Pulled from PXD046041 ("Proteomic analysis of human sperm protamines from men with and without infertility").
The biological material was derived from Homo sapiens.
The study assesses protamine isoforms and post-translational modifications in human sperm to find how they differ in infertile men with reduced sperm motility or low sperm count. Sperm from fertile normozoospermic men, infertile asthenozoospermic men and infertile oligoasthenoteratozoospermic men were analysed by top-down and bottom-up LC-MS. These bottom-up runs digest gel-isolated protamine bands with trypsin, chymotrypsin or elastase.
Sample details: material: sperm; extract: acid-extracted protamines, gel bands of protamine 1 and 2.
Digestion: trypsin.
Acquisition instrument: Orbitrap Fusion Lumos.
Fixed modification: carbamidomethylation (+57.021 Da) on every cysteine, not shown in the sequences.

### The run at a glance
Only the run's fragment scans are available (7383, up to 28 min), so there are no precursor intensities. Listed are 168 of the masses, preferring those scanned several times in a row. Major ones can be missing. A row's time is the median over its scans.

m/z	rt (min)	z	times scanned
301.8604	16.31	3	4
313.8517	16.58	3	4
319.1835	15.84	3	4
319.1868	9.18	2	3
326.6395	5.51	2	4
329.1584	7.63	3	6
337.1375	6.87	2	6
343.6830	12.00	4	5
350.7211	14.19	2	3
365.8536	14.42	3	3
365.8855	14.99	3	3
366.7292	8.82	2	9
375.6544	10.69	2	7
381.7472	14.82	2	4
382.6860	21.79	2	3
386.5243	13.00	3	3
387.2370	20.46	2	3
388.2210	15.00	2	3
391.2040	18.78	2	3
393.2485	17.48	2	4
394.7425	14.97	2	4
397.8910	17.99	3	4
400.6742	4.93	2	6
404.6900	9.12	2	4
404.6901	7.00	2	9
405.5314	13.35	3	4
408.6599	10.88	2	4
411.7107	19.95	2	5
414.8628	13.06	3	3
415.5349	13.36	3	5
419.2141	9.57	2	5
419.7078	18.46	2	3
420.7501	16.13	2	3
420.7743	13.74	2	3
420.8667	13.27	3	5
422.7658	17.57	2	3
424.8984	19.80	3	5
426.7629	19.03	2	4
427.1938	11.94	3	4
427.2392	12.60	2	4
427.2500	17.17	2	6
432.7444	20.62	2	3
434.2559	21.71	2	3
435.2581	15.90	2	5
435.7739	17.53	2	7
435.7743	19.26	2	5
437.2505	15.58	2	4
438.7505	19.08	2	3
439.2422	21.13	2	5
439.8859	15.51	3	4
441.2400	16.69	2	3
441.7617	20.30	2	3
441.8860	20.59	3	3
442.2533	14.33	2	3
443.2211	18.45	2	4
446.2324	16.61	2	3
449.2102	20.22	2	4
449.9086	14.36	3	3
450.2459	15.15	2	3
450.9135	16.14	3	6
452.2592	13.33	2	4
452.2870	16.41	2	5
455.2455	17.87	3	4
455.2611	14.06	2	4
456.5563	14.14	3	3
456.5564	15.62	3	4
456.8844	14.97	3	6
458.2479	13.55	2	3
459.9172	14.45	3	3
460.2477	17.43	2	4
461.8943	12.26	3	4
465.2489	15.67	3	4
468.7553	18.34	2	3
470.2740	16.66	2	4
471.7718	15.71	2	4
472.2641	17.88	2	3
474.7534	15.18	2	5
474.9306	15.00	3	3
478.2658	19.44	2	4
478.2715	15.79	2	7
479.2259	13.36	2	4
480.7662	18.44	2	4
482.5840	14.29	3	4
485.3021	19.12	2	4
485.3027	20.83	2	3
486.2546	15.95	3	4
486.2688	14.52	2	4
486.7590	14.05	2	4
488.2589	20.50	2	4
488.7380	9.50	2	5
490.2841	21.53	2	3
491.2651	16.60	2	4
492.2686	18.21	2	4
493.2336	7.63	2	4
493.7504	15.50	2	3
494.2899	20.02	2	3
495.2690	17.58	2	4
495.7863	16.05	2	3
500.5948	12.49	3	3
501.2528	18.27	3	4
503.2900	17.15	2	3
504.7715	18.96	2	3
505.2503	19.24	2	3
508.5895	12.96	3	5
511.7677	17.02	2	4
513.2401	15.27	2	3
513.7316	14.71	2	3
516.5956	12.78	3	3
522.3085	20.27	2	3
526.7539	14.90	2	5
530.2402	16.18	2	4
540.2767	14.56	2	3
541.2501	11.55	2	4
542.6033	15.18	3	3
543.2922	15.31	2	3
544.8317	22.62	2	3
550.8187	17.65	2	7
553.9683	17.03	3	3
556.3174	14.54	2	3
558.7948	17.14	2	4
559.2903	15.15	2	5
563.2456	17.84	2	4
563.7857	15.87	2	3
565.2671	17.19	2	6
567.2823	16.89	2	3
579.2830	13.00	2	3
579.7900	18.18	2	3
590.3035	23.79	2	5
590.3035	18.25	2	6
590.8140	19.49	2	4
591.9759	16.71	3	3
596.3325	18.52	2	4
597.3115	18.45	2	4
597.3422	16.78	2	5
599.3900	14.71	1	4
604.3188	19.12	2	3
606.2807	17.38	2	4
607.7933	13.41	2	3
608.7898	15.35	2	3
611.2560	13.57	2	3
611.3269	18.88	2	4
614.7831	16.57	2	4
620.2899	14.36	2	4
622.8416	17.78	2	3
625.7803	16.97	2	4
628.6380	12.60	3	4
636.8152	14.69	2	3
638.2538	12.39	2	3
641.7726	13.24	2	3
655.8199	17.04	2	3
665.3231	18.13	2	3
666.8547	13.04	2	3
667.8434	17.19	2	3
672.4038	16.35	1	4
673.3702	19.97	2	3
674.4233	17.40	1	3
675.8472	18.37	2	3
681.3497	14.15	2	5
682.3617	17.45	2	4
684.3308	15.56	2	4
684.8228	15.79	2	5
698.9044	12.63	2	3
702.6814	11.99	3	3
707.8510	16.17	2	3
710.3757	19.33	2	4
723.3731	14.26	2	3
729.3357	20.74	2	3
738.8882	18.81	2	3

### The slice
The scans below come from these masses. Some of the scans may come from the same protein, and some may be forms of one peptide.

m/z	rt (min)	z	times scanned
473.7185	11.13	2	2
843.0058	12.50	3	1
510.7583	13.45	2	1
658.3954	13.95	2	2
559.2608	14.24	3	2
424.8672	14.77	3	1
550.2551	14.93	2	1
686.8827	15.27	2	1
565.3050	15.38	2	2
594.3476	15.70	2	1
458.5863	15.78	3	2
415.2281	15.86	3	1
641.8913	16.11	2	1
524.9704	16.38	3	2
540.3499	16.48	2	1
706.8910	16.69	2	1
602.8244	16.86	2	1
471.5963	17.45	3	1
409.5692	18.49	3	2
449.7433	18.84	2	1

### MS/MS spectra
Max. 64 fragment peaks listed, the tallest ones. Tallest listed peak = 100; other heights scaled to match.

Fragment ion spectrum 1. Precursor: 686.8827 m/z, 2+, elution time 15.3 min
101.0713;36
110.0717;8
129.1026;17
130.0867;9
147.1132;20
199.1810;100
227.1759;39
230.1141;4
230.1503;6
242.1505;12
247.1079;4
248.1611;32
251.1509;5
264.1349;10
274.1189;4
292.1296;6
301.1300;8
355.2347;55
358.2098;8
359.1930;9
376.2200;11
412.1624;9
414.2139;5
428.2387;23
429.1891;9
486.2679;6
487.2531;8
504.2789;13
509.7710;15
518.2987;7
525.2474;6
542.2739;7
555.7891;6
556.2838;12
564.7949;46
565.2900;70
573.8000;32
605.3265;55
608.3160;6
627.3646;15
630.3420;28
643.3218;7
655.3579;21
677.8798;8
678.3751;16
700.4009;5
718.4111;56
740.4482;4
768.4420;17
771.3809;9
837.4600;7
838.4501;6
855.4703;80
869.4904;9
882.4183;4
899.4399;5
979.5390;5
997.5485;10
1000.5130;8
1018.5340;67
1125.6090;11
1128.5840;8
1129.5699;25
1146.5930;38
Labelled peaks: 101.07 is imm(Q) | 110.07 is imm(H) | 129.10 is y1-H2O+ | 130.09 is y1-NH3+ | 147.11 is y1+ | 199.18 is a2+ | 227.18 is b2+ | 230.11 is internal-TQ | 230.15 is y2-H2O+ | 242.15 is internal-IQ | 248.16 is y2+ | 251.15 is internal-HL | 264.13 is internal-QY-CO | 292.13 is internal-QY | 301.13 is internal-YH | 355.23 is b3+ | 358.21 is y3-H2O+ | 359.19 is y3-NH3+ | 376.22 is y3+ | 414.21 is internal-YHL | 428.24 is y7++ | 429.19 is internal-QYH | 486.27 is y4-H2O+ | 487.25 is y4-NH3+ | 504.28 is y4+ | 509.77 is y8++ | 518.30 is b4+ | 542.27 is internal-IQYH | 564.79 is y9-H2O++ | 565.29 is y9-NH3++ | 573.80 is y9++ | 605.33 is y5+ | 627.36 is a5+ | 630.34 is y10++ | 655.36 is b5+ | 677.88 is parent-H2O++ | 678.38 is parent-NH3++ | 700.40 is y6-H2O+ | 718.41 is y6+ | 740.45 is a6+ | 768.44 is b6+ | 837.46 is y7-H2O+ | 838.45 is y7-NH3+ | 855.47 is y7+ | 869.49 is b7+ | 979.54 is b8-H2O+ | 997.55 is b8+ | 1018.53 is y8+ | 1125.61 is b9+ | 1128.58 is y9-H2O+ | 1129.57 is y9-NH3+ | 1146.59 is y9+
Candidates:
  LIQYHLTQQTK | 99%

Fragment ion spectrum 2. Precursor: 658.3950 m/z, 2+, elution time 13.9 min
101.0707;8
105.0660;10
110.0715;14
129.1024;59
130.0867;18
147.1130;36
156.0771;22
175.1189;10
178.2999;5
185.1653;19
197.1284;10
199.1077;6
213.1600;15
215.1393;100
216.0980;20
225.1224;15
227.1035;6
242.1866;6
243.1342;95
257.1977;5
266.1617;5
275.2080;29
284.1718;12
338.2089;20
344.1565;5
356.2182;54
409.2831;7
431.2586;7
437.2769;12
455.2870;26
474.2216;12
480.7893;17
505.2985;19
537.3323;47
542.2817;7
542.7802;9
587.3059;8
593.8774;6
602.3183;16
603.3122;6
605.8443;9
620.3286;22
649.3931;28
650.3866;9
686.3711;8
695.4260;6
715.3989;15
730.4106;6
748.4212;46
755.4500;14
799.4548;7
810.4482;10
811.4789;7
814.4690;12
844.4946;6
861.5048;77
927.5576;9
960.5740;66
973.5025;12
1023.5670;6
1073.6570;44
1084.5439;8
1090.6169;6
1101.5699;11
Labelled peaks: 129.10 is y1-H2O+ | 130.09 is y1-NH3+ | 147.11 is y1+ | 185.17 is internal-IV-CO | 213.16 is internal-IV | 215.14 is a2+ | 225.12 is b2-H2O+ | 242.19 is internal-IK | 243.13 is b2+ | 257.20 is y2-H2O+ | 275.21 is y2+ | 338.21 is b3-H2O+ | 356.22 is b3+ | 431.26 is y7++ | 437.28 is b4-H2O+ | 455.29 is b4+ | 474.22 is internal-KDTE | 480.79 is y8++ | 505.30 is y4+ | 537.33 is y9++ | 593.88 is y10++ | 602.32 is y5-H2O+ | 620.33 is y5+ | 649.39 is parent-H2O++ | 730.41 is y6-H2O+ | 748.42 is y6+ | 861.50 is y7+ | 960.57 is y8+ | 1023.57 is b9-H2O+ | 1073.66 is y9+
Candidates:
  EIIVIKDTEKK | 99%

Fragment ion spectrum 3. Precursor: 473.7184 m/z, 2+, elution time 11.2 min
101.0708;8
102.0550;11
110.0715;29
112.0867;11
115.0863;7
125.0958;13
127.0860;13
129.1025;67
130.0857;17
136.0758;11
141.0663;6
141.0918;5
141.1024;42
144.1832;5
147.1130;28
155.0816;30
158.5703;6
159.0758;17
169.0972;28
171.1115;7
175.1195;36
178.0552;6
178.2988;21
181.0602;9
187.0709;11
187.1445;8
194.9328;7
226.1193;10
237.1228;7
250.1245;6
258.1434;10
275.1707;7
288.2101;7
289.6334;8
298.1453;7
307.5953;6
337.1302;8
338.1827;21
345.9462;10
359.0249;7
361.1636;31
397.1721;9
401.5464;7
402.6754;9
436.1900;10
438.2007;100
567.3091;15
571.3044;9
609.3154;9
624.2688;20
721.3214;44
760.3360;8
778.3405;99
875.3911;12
Labelled peaks: 127.09 is internal-PG-CO | 129.10 is y1-H2O+ | 130.09 is y1-NH3+ | 141.10 is a2+ | 147.11 is y1+ | 155.08 is internal-PG | 169.10 is b2+ | 226.12 is b3+ | 258.14 is y2-H2O+ | 361.16 is y6++ | 436.19 is y3+ | 438.20 is y8++ | 624.27 is y5+ | 721.32 is y6+ | 760.34 is y7-H2O+ | 778.34 is y7+ | 875.39 is y8+
Candidates:
  APGPSTCQ[+0.9840]K | 95%

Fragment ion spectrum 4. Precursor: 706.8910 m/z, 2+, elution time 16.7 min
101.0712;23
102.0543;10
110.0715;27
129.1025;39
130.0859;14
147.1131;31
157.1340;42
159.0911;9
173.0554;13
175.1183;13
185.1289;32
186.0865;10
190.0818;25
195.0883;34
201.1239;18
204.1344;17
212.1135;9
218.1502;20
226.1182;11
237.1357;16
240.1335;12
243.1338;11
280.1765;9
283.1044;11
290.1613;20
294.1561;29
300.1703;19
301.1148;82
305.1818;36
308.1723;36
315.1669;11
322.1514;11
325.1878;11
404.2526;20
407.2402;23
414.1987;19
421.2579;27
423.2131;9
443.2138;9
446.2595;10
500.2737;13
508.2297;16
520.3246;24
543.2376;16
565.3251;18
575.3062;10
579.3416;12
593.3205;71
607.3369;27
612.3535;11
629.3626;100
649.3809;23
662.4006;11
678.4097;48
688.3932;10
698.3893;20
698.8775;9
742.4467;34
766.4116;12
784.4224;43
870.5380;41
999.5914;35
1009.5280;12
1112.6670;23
Labelled peaks: 101.07 is imm(Q) | 102.05 is imm(E) | 129.10 is y1-H2O+ | 130.09 is y1-NH3+ | 147.11 is y1+ | 173.06 is b2+ | 186.09 is internal-GQ | 201.12 is y2-NH3+ | 218.15 is y2+ | 226.12 is internal-PQ | 243.13 is internal-LE | 283.10 is b3-H2O+ | 301.11 is b3+ | 305.18 is y3+ | 315.17 is internal-QVS | 325.19 is internal-PQV | 404.25 is y4+ | 414.20 is b4+ | 543.24 is b5+ | 612.35 is y11-NH3++ | 629.36 is y6+ | 649.38 is y12++ | 742.45 is y7+ | 766.41 is b7-H2O+ | 784.42 is b7+ | 870.54 is y8+ | 999.59 is y9+ | 1009.53 is b9+ | 1112.67 is y10+
Candidates:
  DGQLEKLPQVSAK | 99%

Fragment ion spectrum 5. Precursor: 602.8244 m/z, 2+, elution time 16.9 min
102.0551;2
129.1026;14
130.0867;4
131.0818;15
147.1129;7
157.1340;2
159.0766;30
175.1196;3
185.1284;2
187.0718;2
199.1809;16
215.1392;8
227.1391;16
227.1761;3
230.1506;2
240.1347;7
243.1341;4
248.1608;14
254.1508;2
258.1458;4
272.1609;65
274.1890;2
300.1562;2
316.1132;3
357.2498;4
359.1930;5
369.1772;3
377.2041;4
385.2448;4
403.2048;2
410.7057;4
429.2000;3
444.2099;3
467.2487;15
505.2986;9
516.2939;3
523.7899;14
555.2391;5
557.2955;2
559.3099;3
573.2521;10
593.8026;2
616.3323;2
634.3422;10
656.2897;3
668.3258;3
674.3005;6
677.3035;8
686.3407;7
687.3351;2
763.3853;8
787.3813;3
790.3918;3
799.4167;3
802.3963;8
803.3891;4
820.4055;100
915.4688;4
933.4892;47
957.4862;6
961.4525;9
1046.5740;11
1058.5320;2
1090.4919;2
Labelled peaks: 102.06 is imm(E) | 129.10 is y1-H2O+ | 130.09 is y1-NH3+ | 131.08 is a2+ | 147.11 is y1+ | 157.13 is internal-AL-CO | 159.08 is b2+ | 185.13 is internal-AL | 187.07 is internal-GE | 199.18 is internal-LI-CO | 227.18 is internal-LI | 230.15 is y2-H2O+ | 240.13 is internal-EK-H2O | 248.16 is y2+ | 254.15 is b3-H2O+ | 258.15 is internal-EK | 272.16 is b3+ | 300.16 is internal-IGE | 316.11 is internal-GEE | 357.25 is a4+ | 359.19 is y3-H2O+ | 377.20 is y3+ | 385.24 is b4+ | 410.71 is y7++ | 429.20 is internal-IGEE | 444.21 is internal-GEEK | 467.25 is y8++ | 505.30 is y4+ | 523.79 is y9++ | 559.31 is y10++ | 616.33 is y5-H2O+ | 634.34 is y5+ | 763.39 is y6+ | 802.40 is y7-H2O+ | 820.41 is y7+ | 933.49 is y8+ | 957.49 is b9+ | 1046.57 is y9+ | 1058.53 is b10+
Candidates:
  SALIGEEKETK | 99%

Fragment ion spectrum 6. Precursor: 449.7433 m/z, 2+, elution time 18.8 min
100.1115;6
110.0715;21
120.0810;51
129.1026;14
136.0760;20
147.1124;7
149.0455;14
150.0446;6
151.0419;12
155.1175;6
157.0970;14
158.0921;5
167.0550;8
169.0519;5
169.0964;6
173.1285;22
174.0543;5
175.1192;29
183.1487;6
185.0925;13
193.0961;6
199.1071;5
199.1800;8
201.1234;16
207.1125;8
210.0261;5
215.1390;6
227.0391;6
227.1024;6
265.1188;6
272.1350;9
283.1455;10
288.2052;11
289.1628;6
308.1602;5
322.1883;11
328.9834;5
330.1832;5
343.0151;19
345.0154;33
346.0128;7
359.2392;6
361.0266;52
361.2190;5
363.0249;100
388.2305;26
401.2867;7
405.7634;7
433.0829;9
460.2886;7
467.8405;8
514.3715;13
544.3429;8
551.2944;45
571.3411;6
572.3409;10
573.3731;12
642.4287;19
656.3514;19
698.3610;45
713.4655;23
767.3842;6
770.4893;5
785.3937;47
Labelled peaks: 120.08 is imm(F) | 136.08 is imm(Y) | 158.09 is y1-NH3+ | 173.13 is a2+ | 175.12 is y1+ | 201.12 is b2+ | 272.14 is y2-NH3+ | 289.16 is y2+ | 330.18 is b3-H2O+ | 388.23 is y3+ | 551.29 is y4+ | 698.36 is y5+ | 767.38 is y6-H2O+ | 785.39 is y6+
Candidates:
  LSFYVNR | 99%

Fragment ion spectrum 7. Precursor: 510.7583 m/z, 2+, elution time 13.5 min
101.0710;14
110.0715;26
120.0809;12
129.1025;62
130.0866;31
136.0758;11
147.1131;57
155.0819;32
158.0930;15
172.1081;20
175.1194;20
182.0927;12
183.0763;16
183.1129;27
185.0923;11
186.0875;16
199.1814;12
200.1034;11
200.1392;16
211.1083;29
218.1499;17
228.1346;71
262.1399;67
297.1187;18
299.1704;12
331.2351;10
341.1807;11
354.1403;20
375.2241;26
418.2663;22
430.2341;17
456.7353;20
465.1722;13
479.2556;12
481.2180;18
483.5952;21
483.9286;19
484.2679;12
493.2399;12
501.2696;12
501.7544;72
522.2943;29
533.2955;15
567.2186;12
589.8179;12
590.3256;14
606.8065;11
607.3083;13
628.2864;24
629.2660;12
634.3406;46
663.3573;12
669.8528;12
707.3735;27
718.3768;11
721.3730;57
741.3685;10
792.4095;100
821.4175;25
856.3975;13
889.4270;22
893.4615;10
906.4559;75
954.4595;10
Labelled peaks: 101.07 is a1+ | 120.08 is imm(F) | 129.10 is y1-H2O+ | 130.09 is y1-NH3+ | 147.11 is y1+ | 172.11 is a2+ | 182.09 is b2-H2O+ | 183.08 is b2-NH3+ | 200.10 is b2+ | 262.14 is y2+ | 297.12 is b3-NH3+ | 354.14 is b4-NH3+ | 375.22 is y3+ | 481.22 is b5-H2O+ | 501.75 is parent-H2O++ | 522.29 is y4+ | 628.29 is b6-H2O+ | 629.27 is b6-NH3+ | 707.37 is y6+ | 741.37 is b7-H2O+ | 821.42 is y7+ | 856.40 is b8-H2O+
Candidates:
  QANGQFIDK | 99%
Probable co-eluting peptide: INASTDSLAK, charge 2, m/z 510.27; its peaks: 218.15 is y2+ | 228.13 is b2+ | 299.17 is b3+ | 331.24 is y3+ | 418.27 is y4+ | 533.30 is y5+ | 634.34 is y6+ | 721.37 is y7+ | 792.41 is y8+ | 906.46 is y9+

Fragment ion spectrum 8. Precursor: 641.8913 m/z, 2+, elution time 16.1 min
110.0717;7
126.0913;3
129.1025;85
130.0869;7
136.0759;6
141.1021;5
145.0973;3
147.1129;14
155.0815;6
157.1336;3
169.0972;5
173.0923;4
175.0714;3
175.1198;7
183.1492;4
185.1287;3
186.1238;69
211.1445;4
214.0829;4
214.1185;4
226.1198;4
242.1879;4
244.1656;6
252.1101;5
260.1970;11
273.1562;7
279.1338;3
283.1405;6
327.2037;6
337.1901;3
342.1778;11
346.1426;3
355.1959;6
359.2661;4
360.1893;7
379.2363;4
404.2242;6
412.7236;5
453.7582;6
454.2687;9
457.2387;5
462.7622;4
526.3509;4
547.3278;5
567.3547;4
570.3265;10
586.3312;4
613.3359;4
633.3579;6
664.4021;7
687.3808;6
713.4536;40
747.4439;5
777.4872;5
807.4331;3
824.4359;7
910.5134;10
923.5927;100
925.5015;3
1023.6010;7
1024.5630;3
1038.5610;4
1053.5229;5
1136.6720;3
Labelled peaks: 129.10 is y1-H2O+ | 130.09 is y1-NH3+ | 141.10 is internal-PA-CO | 147.11 is y1+ | 169.10 is internal-PA | 175.07 is b2+ | 183.15 is internal-PI-CO | 186.12 is internal-GK | 211.14 is internal-PI | 214.08 is b3-H2O+ | 242.19 is y2-H2O+ | 260.20 is y2+ | 273.16 is internal-SGK | 342.18 is b4-H2O+ | 355.20 is internal-PASV | 359.27 is y3+ | 360.19 is b4+ | 379.24 is internal-PIPA | 404.22 is b9-H2O++ | 453.76 is b10-H2O++ | 454.27 is internal-PASVV | 457.24 is b5+ | 462.76 is b10++ | 526.35 is y10++ | 567.35 is internal-PASVVL | 570.33 is b6+ | 713.45 is y7+ | 807.43 is b9-H2O+ | 923.59 is y9+ | 1136.67 is b12+
Candidates:
  SSGKPIPASVVLK | 99%

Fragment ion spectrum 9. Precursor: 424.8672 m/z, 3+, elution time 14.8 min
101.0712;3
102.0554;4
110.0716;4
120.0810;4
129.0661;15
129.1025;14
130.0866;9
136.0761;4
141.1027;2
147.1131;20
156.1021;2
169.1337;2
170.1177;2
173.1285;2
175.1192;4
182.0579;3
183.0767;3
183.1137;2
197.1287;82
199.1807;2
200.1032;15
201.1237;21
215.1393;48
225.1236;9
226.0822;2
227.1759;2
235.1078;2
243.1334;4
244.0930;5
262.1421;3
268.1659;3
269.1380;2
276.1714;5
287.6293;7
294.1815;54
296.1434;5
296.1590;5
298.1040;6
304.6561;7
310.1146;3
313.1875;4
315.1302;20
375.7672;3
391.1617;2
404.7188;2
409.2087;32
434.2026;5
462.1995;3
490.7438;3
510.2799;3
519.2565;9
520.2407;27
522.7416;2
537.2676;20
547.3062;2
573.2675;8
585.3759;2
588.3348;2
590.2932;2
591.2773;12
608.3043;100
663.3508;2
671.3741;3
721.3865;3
Labelled peaks: 110.07 is imm(H) | 129.10 is y1-H2O+ | 130.09 is y1-NH3+ | 147.11 is y1+ | 201.12 is a2+ | 262.14 is y2+ | 490.74 is y9-CH4SO++ | 522.74 is y9++ | 588.33 is y5+ | 671.37 is y6-CH4SO+
Candidates:
  DIDGHM[+15.9949]VNLDK | 90%
Probable co-eluting peptide: EIAQDFK, charge 2, m/z 425.72; its peaks: 243.13 is b2+ | 294.18 is y2+ | 409.21 is y3+ | 537.27 is y4+ | 608.30 is y5+ | 721.39 is y6+

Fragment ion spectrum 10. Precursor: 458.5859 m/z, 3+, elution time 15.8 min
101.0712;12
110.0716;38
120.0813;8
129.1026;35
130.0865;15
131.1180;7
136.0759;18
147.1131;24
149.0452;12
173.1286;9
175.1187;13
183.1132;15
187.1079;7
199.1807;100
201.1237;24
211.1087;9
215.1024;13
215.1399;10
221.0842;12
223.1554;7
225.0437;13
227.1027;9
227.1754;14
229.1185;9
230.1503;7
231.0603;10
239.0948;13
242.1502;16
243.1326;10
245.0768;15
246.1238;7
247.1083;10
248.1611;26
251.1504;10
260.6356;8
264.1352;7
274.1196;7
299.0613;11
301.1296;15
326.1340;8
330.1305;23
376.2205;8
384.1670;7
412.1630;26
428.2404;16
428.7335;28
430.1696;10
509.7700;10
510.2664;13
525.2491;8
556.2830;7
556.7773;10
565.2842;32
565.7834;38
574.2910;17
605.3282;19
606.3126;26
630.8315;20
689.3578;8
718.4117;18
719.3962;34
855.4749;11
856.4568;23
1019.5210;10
Relative to scan 1, the neutral mass is about 0.99 Da heavier. The peaks in common include scan 1's b2+, y1+, y2+ and y3+. Moved by the same mass, divided by the ion's charge: that scan's y5+ to 606.31, y6+ to 719.40, y7+ to 856.46, y7++ to 428.73, y8+ to 1019.52.
Labelled peaks: 101.07 is imm(Q) | 110.07 is imm(H) | 129.10 is y1-H2O+ | 130.09 is y1-NH3+ | 136.08 is imm(Y) | 147.11 is y1+ | 199.18 is a2+ | 215.14 is internal-LT | 223.16 is internal-HL-CO | 227.18 is b2+ | 230.15 is y2-H2O+ | 242.15 is internal-IQ | 248.16 is y2+ | 251.15 is internal-HL | 301.13 is internal-YH | 376.22 is y3+ | 428.73 is y7++ | 510.27 is y8++ | 565.28 is y9-H2O++ | 565.78 is y9-NH3++ | 574.29 is y9++ | 606.31 is y5+ | 630.83 is y10++ | 719.40 is y6+ | 856.46 is y7+ | 1019.52 is y8+
Candidates:
  LIQYHLTQ[+0.9840]QTK | 75%
  LIQ[+0.9840]YHLTQQTK | 10%
  LIQYHLTQQ[+0.9840]TK | 5%

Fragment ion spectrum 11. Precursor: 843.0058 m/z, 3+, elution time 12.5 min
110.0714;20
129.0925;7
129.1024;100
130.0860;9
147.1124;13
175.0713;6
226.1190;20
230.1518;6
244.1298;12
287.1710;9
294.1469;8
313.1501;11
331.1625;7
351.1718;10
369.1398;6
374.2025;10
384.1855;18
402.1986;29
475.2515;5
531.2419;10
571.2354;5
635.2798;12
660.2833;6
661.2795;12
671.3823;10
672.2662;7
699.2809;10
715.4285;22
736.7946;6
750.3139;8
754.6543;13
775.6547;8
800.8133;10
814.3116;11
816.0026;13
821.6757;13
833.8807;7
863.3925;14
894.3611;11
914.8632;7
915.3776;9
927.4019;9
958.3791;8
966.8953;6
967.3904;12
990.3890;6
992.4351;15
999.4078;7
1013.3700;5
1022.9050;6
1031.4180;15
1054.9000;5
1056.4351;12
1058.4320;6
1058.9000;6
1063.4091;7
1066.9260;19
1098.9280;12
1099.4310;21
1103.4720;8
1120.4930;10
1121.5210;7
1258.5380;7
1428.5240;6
Labelled peaks: 110.07 is imm(H) | 129.10 is y1-H2O+ | 130.09 is y1-NH3+ | 147.11 is y1+ | 175.07 is a2+ | 230.15 is y2-CH4SO+ | 287.17 is y3-CH4SO+ | 294.15 is y2+ | 313.15 is b3-H2O+ | 331.16 is b3+ | 351.17 is y3+ | 374.20 is a4+ | 384.19 is b4-H2O+ | 402.20 is b4+ | 475.25 is y5-CH4SO+ | 531.24 is b5+ | 635.28 is y6-CH4SO+ | 660.28 is b6+ | 661.28 is y11++ | 672.27 is b11++ | 699.28 is y6+ | 750.31 is y7-CH4SO+ | 775.65 is y19+++ | 800.81 is b13++ | 814.31 is y7+ | 821.68 is parent-CH4SO+++ | 863.39 is y8-CH4SO+ | 914.86 is b15++ | 992.44 is y9-CH4SO+ | 1054.90 is y17-NH3++ | 1056.44 is y9+ | 1063.41 is y17++ | 1066.93 is y18-CH4SO++ | 1098.93 is y18++ | 1099.43 is y18++ isotope | 1120.49 is y10-CH4SO+
Candidates:
  SDKAEEQCQ[+0.9840]EHQELDCTSGM[+15.9949]K | 60%
  SDKAEEQ[+0.9840]CQEHQELDCTSGM[+15.9949]K | 40%

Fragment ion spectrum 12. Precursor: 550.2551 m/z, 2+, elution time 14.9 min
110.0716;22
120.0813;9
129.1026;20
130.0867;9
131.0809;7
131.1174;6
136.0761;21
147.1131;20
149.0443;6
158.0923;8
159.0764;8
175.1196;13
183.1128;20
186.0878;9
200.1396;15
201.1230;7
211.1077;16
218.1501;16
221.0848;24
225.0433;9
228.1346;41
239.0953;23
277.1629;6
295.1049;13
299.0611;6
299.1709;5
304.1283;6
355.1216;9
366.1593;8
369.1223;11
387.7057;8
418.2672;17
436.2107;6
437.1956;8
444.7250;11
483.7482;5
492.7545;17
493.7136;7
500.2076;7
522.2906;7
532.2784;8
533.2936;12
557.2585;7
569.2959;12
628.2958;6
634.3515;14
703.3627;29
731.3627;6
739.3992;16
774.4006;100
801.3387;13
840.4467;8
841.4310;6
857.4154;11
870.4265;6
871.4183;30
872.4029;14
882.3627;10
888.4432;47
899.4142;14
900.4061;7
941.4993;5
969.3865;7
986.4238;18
Labelled peaks: 129.10 is y1-H2O+ | 130.09 is y1-NH3+ | 147.11 is y1+ | 158.09 is internal-NA-CO | 186.09 is internal-NA | 200.14 is a2+ | 201.12 is y2-NH3+ | 211.11 is b2-NH3+ | 218.15 is y2+ | 228.13 is b2+ | 299.17 is b3+ | 387.71 is y8-H3PO4++ | 418.27 is y4+ | 444.73 is y9-H3PO4++ | 493.71 is y9++ | 533.29 is y5+ | 703.36 is y7-H3PO4+ | 774.40 is y8-H3PO4+ | 801.34 is y7+ | 882.36 is b8+ | 888.44 is y9-H3PO4+ | 969.39 is y9-NH3+ | 986.42 is y9+
Candidates:
  INAS[+79.9663]TDSLAK | 98%

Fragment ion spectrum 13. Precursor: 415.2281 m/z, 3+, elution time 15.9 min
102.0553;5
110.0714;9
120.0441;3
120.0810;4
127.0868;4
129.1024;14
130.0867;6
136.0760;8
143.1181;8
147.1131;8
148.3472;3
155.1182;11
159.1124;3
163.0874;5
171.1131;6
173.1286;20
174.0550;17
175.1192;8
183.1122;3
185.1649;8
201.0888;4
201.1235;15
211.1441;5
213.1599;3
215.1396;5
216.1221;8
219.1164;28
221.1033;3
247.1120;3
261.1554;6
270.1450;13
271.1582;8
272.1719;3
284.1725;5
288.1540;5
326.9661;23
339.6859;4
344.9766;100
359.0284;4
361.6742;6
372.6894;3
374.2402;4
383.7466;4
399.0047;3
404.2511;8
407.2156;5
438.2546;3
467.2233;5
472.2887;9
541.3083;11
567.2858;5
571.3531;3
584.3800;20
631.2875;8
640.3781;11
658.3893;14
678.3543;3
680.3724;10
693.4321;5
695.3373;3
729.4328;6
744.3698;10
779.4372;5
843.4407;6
Labelled peaks: 110.07 is imm(H) | 129.10 is y1-H2O+ | 130.09 is y1-NH3+ | 147.11 is y1+ | 173.13 is a2+ | 183.11 is b2-H2O+ | 201.12 is b2+ | 270.15 is b3-H2O+ | 284.17 is y2+ | 288.15 is b3+ | 372.69 is y6++ | 567.29 is y5-CH4SO+ | 631.29 is y5+ | 680.37 is y6-CH4SO+ | 744.37 is y6+ | 779.44 is y7-CH4SO+ | 843.44 is y7+
Candidates:
  LSSLVIQ[+0.9840]M[+15.9949]AHK | 95%

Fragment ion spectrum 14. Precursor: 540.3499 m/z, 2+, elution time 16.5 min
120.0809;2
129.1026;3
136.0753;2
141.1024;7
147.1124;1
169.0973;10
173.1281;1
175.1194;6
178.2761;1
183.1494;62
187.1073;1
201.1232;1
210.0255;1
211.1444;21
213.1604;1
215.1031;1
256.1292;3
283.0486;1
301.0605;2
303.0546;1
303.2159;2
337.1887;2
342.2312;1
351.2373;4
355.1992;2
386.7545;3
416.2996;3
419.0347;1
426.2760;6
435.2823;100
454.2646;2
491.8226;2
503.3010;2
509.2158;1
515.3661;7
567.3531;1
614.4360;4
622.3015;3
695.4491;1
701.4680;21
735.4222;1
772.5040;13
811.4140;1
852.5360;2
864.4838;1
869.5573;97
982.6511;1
Labelled peaks: 141.10 is internal-PA-CO | 169.10 is internal-PA | 175.12 is y1+ | 183.15 is a2+ | 187.11 is internal-SV | 211.14 is b2+ | 213.16 is internal-VL | 256.13 is internal-PAS | 303.22 is y2+ | 342.23 is y6-H2O++ | 351.24 is y6++ | 355.20 is internal-PASV | 386.75 is y7++ | 416.30 is y3+ | 426.28 is y8-H2O++ | 435.28 is y8++ | 454.26 is internal-PASVV | 491.82 is y9++ | 515.37 is y4+ | 567.35 is internal-PASVVL | 614.44 is y5+ | 701.47 is y6+ | 772.50 is y7+ | 852.54 is y8-NH3+ | 869.56 is y8+ | 982.65 is y9+
Candidates:
  PIPASVVLKR | 99%

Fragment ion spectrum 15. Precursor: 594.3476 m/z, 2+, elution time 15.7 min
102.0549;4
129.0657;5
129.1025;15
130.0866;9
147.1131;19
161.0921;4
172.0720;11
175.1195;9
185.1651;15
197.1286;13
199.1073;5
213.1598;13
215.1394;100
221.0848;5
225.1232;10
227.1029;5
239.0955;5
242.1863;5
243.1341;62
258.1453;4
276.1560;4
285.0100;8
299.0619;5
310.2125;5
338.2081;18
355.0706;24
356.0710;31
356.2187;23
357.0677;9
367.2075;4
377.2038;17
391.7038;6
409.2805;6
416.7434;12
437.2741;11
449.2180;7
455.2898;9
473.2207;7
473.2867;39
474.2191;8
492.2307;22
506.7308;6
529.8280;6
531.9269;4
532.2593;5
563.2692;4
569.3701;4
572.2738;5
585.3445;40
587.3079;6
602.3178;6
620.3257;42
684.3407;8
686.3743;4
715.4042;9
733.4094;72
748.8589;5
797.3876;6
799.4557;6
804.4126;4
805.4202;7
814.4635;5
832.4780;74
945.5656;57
Against scan 2, this peptide measures about 128.09 Da lighter. The peaks in common include that scan's b2+, b3+, b4+ and y1+. Shifted by that mass, divided by the ion's charge: scan 2's y4+ to 377.20 (y3+ here), y5+ to 492.23 (y4+ here), y6+ to 620.33 (y5+ here), y7+ to 733.41 (y6+ here), y7++ to 367.21 (y6++ here).
Labelled peaks: 102.05 is a1+ | 129.10 is y1-H2O+ | 130.09 is y1-NH3+ | 147.11 is y1+ | 185.17 is internal-IV-CO | 213.16 is internal-IV | 215.14 is a2+ | 225.12 is b2-H2O+ | 242.19 is internal-IK | 243.13 is b2+ | 258.15 is y2-H2O+ | 276.16 is y2+ | 338.21 is b3-H2O+ | 356.22 is b3+ | 367.21 is y6++ | 377.20 is y3+ | 416.74 is y7++ | 437.27 is b4-H2O+ | 455.29 is b4+ | 473.29 is y8++ | 474.22 is y4-H2O+ | 492.23 is y4+ | 529.83 is y9++ | 585.34 is parent-H2O++ | 602.32 is y5-H2O+ | 620.33 is y5+ | 715.40 is y6-H2O+ | 733.41 is y6+ | 814.46 is y7-H2O+ | 832.48 is y7+ | 945.57 is y8+
Candidates:
  EIIVIKDTEK | 99%

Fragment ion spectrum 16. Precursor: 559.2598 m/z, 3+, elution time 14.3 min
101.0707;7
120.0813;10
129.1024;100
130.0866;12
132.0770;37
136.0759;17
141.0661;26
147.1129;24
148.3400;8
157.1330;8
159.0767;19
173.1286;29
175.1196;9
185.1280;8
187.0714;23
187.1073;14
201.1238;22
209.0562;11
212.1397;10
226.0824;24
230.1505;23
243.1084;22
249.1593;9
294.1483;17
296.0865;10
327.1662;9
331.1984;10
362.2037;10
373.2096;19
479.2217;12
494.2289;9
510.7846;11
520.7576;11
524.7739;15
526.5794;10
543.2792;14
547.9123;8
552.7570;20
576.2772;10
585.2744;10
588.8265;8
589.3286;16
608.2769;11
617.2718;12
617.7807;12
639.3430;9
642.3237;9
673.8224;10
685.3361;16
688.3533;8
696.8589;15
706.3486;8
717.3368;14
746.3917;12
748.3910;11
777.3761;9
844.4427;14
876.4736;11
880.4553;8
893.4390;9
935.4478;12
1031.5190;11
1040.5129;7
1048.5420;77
Labelled peaks: 101.07 is imm(Q) | 120.08 is imm(F) | 129.10 is y1-H2O+ | 130.09 is y1-NH3+ | 147.11 is y1+ | 226.08 is b2-NH3+ | 230.15 is y2-CH4SO+ | 243.11 is b2+ | 294.15 is y2+ | 479.22 is y8++ | 494.23 is y4+ | 520.76 is y9-CH4SO++ | 552.76 is y9++ | 608.28 is y10-H2O++ | 617.27 is y10++ | 673.82 is y11++ | 685.34 is y12-CH4SO++ | 717.34 is y12++ | 893.44 is y8-CH4SO+ | 1040.51 is y9-CH4SO+
Candidates:
  NQSLEFSTM[+15.9949]KAEM[+15.9949]K | 99%

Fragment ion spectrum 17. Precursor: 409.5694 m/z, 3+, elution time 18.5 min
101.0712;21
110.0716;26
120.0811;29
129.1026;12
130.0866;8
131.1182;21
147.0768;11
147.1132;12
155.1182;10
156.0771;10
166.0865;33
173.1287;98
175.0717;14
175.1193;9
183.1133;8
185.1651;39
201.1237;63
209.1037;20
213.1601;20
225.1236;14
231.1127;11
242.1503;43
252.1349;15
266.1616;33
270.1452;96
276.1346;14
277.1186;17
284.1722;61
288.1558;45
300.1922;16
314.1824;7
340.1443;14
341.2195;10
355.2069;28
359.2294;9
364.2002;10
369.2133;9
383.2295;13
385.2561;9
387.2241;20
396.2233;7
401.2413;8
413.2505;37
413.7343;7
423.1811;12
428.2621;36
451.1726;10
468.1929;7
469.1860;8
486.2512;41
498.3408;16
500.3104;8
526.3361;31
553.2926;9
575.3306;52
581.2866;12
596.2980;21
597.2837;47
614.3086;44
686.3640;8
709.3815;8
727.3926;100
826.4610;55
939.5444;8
Against scan 13, this peptide measures about 16.98 Da lighter. The peaks in common include that scan's b2+, b3+, y1+ and y2+. Moved by the same mass, divided by the ion's charge: scan 13's y5+ to 614.31, y6+ to 727.39, y6++ to 364.20, y7+ to 826.46.
Labelled peaks: 101.07 is imm(Q) | 110.07 is imm(H) | 129.10 is y1-H2O+ | 130.09 is y1-NH3+ | 147.08 is internal-SS-CO | 147.11 is y1+ | 173.13 is a2+ | 175.07 is internal-SS | 183.11 is b2-H2O+ | 185.17 is internal-LV-CO | 201.12 is b2+ | 209.10 is internal-AH | 213.16 is internal-LV | 242.15 is internal-IQ | 266.16 is y2-H2O+ | 270.15 is b3-H2O+ | 284.17 is y2+ | 288.16 is b3+ | 300.19 is internal-SLV | 340.14 is internal-MAH | 341.22 is internal-VIQ | 355.21 is y3+ | 364.20 is y6++ | 383.23 is b4-H2O+ | 387.22 is internal-SSLV | 401.24 is b4+ | 413.73 is y7++ | 486.25 is y4+ | 500.31 is b5+ | 597.28 is y5-NH3+ | 614.31 is y5+ | 727.39 is y6+ | 826.46 is y7+ | 939.54 is y8+
Candidates:
  LSSLVIQMAHK | 99%

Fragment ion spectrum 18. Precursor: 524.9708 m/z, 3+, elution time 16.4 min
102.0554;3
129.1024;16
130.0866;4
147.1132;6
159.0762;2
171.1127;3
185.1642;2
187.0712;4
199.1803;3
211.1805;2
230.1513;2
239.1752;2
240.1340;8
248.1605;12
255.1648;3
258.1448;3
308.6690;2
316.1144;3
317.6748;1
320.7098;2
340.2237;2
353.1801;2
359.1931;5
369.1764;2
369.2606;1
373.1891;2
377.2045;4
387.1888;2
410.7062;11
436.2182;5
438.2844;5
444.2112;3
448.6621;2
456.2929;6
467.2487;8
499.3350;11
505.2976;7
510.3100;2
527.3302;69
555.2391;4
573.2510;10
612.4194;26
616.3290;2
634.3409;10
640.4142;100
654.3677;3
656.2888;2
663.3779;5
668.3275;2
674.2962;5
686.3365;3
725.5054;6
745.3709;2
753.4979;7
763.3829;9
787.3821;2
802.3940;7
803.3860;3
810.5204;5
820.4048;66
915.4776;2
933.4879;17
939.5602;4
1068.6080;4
Against scan 5, the neutral mass is about 368.26 Da heavier. Recurring here: scan 5's y3+, y4+, y5+, y6+, y7+, y7++, y8+ and y8++. Shifted by that mass: that scan's b2+ to 527.33 (b5+ here), b3+ to 640.41 (b6+ here), b4+ to 753.50 (b7+ here).
Labelled peaks: 102.06 is imm(E) | 129.10 is y1-H2O+ | 130.09 is y1-NH3+ | 147.11 is y1+ | 159.08 is internal-SA | 171.11 is internal-IG | 187.07 is internal-GE | 230.15 is y2-H2O+ | 240.13 is internal-EK-H2O | 248.16 is y2+ | 255.16 is b5-H2O++ | 258.14 is internal-EK | 308.67 is y5-H2O++ | 316.11 is internal-GEE | 317.67 is y5++ | 320.71 is b6++ | 359.19 is y3-H2O+ | 369.18 is internal-EEK-H2O | 369.26 is b3+ | 373.19 is y6-H2O++ | 377.20 is y3+ | 387.19 is internal-EEK | 410.71 is y7++ | 438.28 is b4-H2O+ | 444.21 is internal-GEEK | 456.29 is b4+ | 467.25 is y8++ | 499.34 is a5+ | 505.30 is y4+ | 527.33 is b5+ | 612.42 is a6+ | 616.33 is y5-H2O+ | 634.34 is y5+ | 640.41 is b6+ | 654.37 is b12-H2O++ | 663.38 is b12++ | 725.51 is a7+ | 745.37 is y6-H2O+ | 753.50 is b7+ | 763.38 is y6+ | 802.39 is y7-H2O+ | 803.39 is y7-NH3+ | 810.52 is b8+ | 820.40 is y7+ | 915.48 is y8-H2O+ | 933.49 is y8+ | 939.56 is b9+ | 1068.61 is b10+
Candidates:
  RLVSALIGEEKETK | 99%

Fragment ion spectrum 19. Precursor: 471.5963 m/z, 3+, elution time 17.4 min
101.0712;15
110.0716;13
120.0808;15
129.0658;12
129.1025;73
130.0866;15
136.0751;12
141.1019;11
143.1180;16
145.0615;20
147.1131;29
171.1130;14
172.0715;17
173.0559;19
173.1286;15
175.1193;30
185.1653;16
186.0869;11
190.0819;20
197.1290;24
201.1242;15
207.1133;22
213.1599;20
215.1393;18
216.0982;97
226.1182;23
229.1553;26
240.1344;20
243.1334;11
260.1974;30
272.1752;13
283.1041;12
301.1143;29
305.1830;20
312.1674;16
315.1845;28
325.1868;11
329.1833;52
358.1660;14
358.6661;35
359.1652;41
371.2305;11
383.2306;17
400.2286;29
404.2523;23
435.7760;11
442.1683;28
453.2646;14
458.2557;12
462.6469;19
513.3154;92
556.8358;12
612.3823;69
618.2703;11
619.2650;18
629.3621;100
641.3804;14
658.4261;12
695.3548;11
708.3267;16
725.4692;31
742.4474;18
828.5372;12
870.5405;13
The same neutral mass as scan 4, at another charge. Recurring here: that scan's b2+, b3+, y1+, y3+, y4+, y6+, y7+ and y8+.
Labelled peaks: 101.07 is imm(Q) | 129.10 is y1-H2O+ | 130.09 is y1-NH3+ | 145.06 is a2+ | 147.11 is y1+ | 173.06 is b2+ | 201.12 is y2-NH3+ | 283.10 is b3-H2O+ | 301.11 is b3+ | 305.18 is y3+ | 315.18 is y6++ | 325.19 is internal-PQV | 371.23 is internal-LEK | 404.25 is y4+ | 435.78 is y8++ | 556.84 is y10++ | 629.36 is y6+ | 742.45 is y7+ | 870.54 is y8+
Candidates:
  DGQLEKLPQVSAK | 99%

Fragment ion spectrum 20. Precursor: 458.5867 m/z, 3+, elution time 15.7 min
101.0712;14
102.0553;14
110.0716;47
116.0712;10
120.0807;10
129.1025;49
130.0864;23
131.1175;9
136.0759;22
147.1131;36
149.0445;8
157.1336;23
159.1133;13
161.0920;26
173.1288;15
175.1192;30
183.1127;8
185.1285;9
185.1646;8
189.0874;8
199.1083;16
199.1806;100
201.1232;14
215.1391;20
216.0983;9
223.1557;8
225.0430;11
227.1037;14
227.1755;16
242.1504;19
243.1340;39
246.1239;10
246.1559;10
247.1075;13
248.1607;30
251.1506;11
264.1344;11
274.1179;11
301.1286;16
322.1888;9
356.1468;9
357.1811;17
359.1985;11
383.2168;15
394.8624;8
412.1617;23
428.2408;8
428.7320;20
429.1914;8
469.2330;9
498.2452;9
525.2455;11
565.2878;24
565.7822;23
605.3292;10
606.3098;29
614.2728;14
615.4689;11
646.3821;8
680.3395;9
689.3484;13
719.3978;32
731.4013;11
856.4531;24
Labelled peaks: 101.07 is imm(Q) | 110.07 is imm(H) | 116.07 is y2-NH3++ | 129.10 is y1-H2O+ | 130.09 is y1-NH3+ | 136.08 is imm(Y) | 147.11 is y1+ | 199.18 is a2+ | 227.18 is b2+ | 248.16 is y2+ | 428.73 is y7++ | 429.19 is internal-QYH | 565.29 is y9-H2O++ | 565.78 is y9-NH3++ | 606.31 is y5+ | 719.40 is y6+ | 856.45 is y7+
Candidates:
  LIQYHLTQ[+0.9840]QTK | 50%
  LIQYHLTQQ[+0.9840]TK | 50%

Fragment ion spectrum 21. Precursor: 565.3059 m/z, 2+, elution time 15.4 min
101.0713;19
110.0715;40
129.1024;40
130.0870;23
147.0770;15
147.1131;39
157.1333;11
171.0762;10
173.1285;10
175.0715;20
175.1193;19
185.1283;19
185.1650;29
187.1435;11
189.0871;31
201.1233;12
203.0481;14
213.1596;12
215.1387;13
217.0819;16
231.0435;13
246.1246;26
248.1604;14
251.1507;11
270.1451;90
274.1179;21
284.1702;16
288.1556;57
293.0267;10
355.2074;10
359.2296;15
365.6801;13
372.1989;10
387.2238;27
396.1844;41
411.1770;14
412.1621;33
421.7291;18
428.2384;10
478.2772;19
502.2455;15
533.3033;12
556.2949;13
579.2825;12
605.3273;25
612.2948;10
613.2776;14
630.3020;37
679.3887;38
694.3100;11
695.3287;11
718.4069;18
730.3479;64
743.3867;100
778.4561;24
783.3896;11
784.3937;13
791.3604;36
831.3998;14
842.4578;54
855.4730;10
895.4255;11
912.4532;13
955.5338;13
Against scan 17, this peptide measures about 97.09 Da lighter. Shared peaks include scan 17's y1+, y2+ and y3+. Shifted by that mass: scan 17's y6+ to 630.30 (y5+ here), y8+ to 842.46 (y7+ here).
Labelled peaks: 101.07 is imm(Q) | 110.07 is imm(H) | 129.10 is y1-H2O+ | 130.09 is y1-NH3+ | 147.08 is a2+ | 147.11 is y1+ | 173.13 is internal-SL-CO | 175.07 is b2+ | 185.17 is internal-LV-CO | 201.12 is internal-SL | 213.16 is internal-LV | 270.15 is b3-H2O+ | 284.17 is y2+ | 288.16 is b3+ | 355.21 is y3+ | 359.23 is a4+ | 372.20 is y6++ | 387.22 is b4+ | 421.73 is y7++ | 478.28 is y8++ | 502.25 is y4+ | 533.30 is parent-CH4SO++ | 556.29 is parent-H2O++ | 613.28 is y5-NH3+ | 630.30 is y5+ | 679.39 is y6-CH4SO+ | 743.39 is y6+ | 778.46 is y7-CH4SO+ | 842.46 is y7+ | 955.53 is y8+
Candidates:
  SSLVIQM[+15.9949]AHK | 99%

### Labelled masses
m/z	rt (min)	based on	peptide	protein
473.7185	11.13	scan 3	APGPSTCQ[+0.9840]K	AKAP4
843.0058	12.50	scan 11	SDKAEEQCQ[+0.9840]EHQELDCTSGM[+15.9949]K (site uncertain)	AKAP4
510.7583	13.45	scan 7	QANGQFIDK	AKAP4
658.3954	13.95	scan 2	EIIVIKDTEKK	AKAP4
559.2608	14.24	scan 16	NQSLEFSTM[+15.9949]KAEM[+15.9949]K	AKAP4
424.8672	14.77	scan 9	DIDGHM[+15.9949]VNLDK	GPX4
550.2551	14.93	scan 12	INAS[+79.9663]TDSLAK	AKAP4
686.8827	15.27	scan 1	LIQYHLTQQTK	AKAP4
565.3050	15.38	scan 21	SSLVIQM[+15.9949]AHK	AKAP4
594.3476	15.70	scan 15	EIIVIKDTEK	AKAP4
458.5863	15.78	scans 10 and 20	LIQYHLTQ[+0.9840]QTK (site uncertain)	AKAP4
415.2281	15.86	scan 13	LSSLVIQ[+0.9840]M[+15.9949]AHK	AKAP4
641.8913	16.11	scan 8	SSGKPIPASVVLK	AKAP4
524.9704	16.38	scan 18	RLVSALIGEEKETK	AKAP4
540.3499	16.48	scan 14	PIPASVVLKR	AKAP4
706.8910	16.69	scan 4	DGQLEKLPQVSAK	AKAP4
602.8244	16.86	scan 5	SALIGEEKETK	AKAP4
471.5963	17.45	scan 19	DGQLEKLPQVSAK	AKAP4
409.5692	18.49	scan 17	LSSLVIQMAHK	AKAP4
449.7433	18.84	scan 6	LSFYVNR	AKAP4

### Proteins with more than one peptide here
- Scans 1, 2, 3, 4, 5, 6, 7, 8, 10, 11, 12, 13, 14, 15, 16, 17, 18, 19, 20 and 21: 16 peptides of A-kinase anchor protein 4 (AKAP4, Q5JQC9). These scans cover residues 78-88, 217-234, 356-369, 429-442, 462-475, 533-542, 551-561, 606-614, 670-699 and 798-810 of its 854 residues.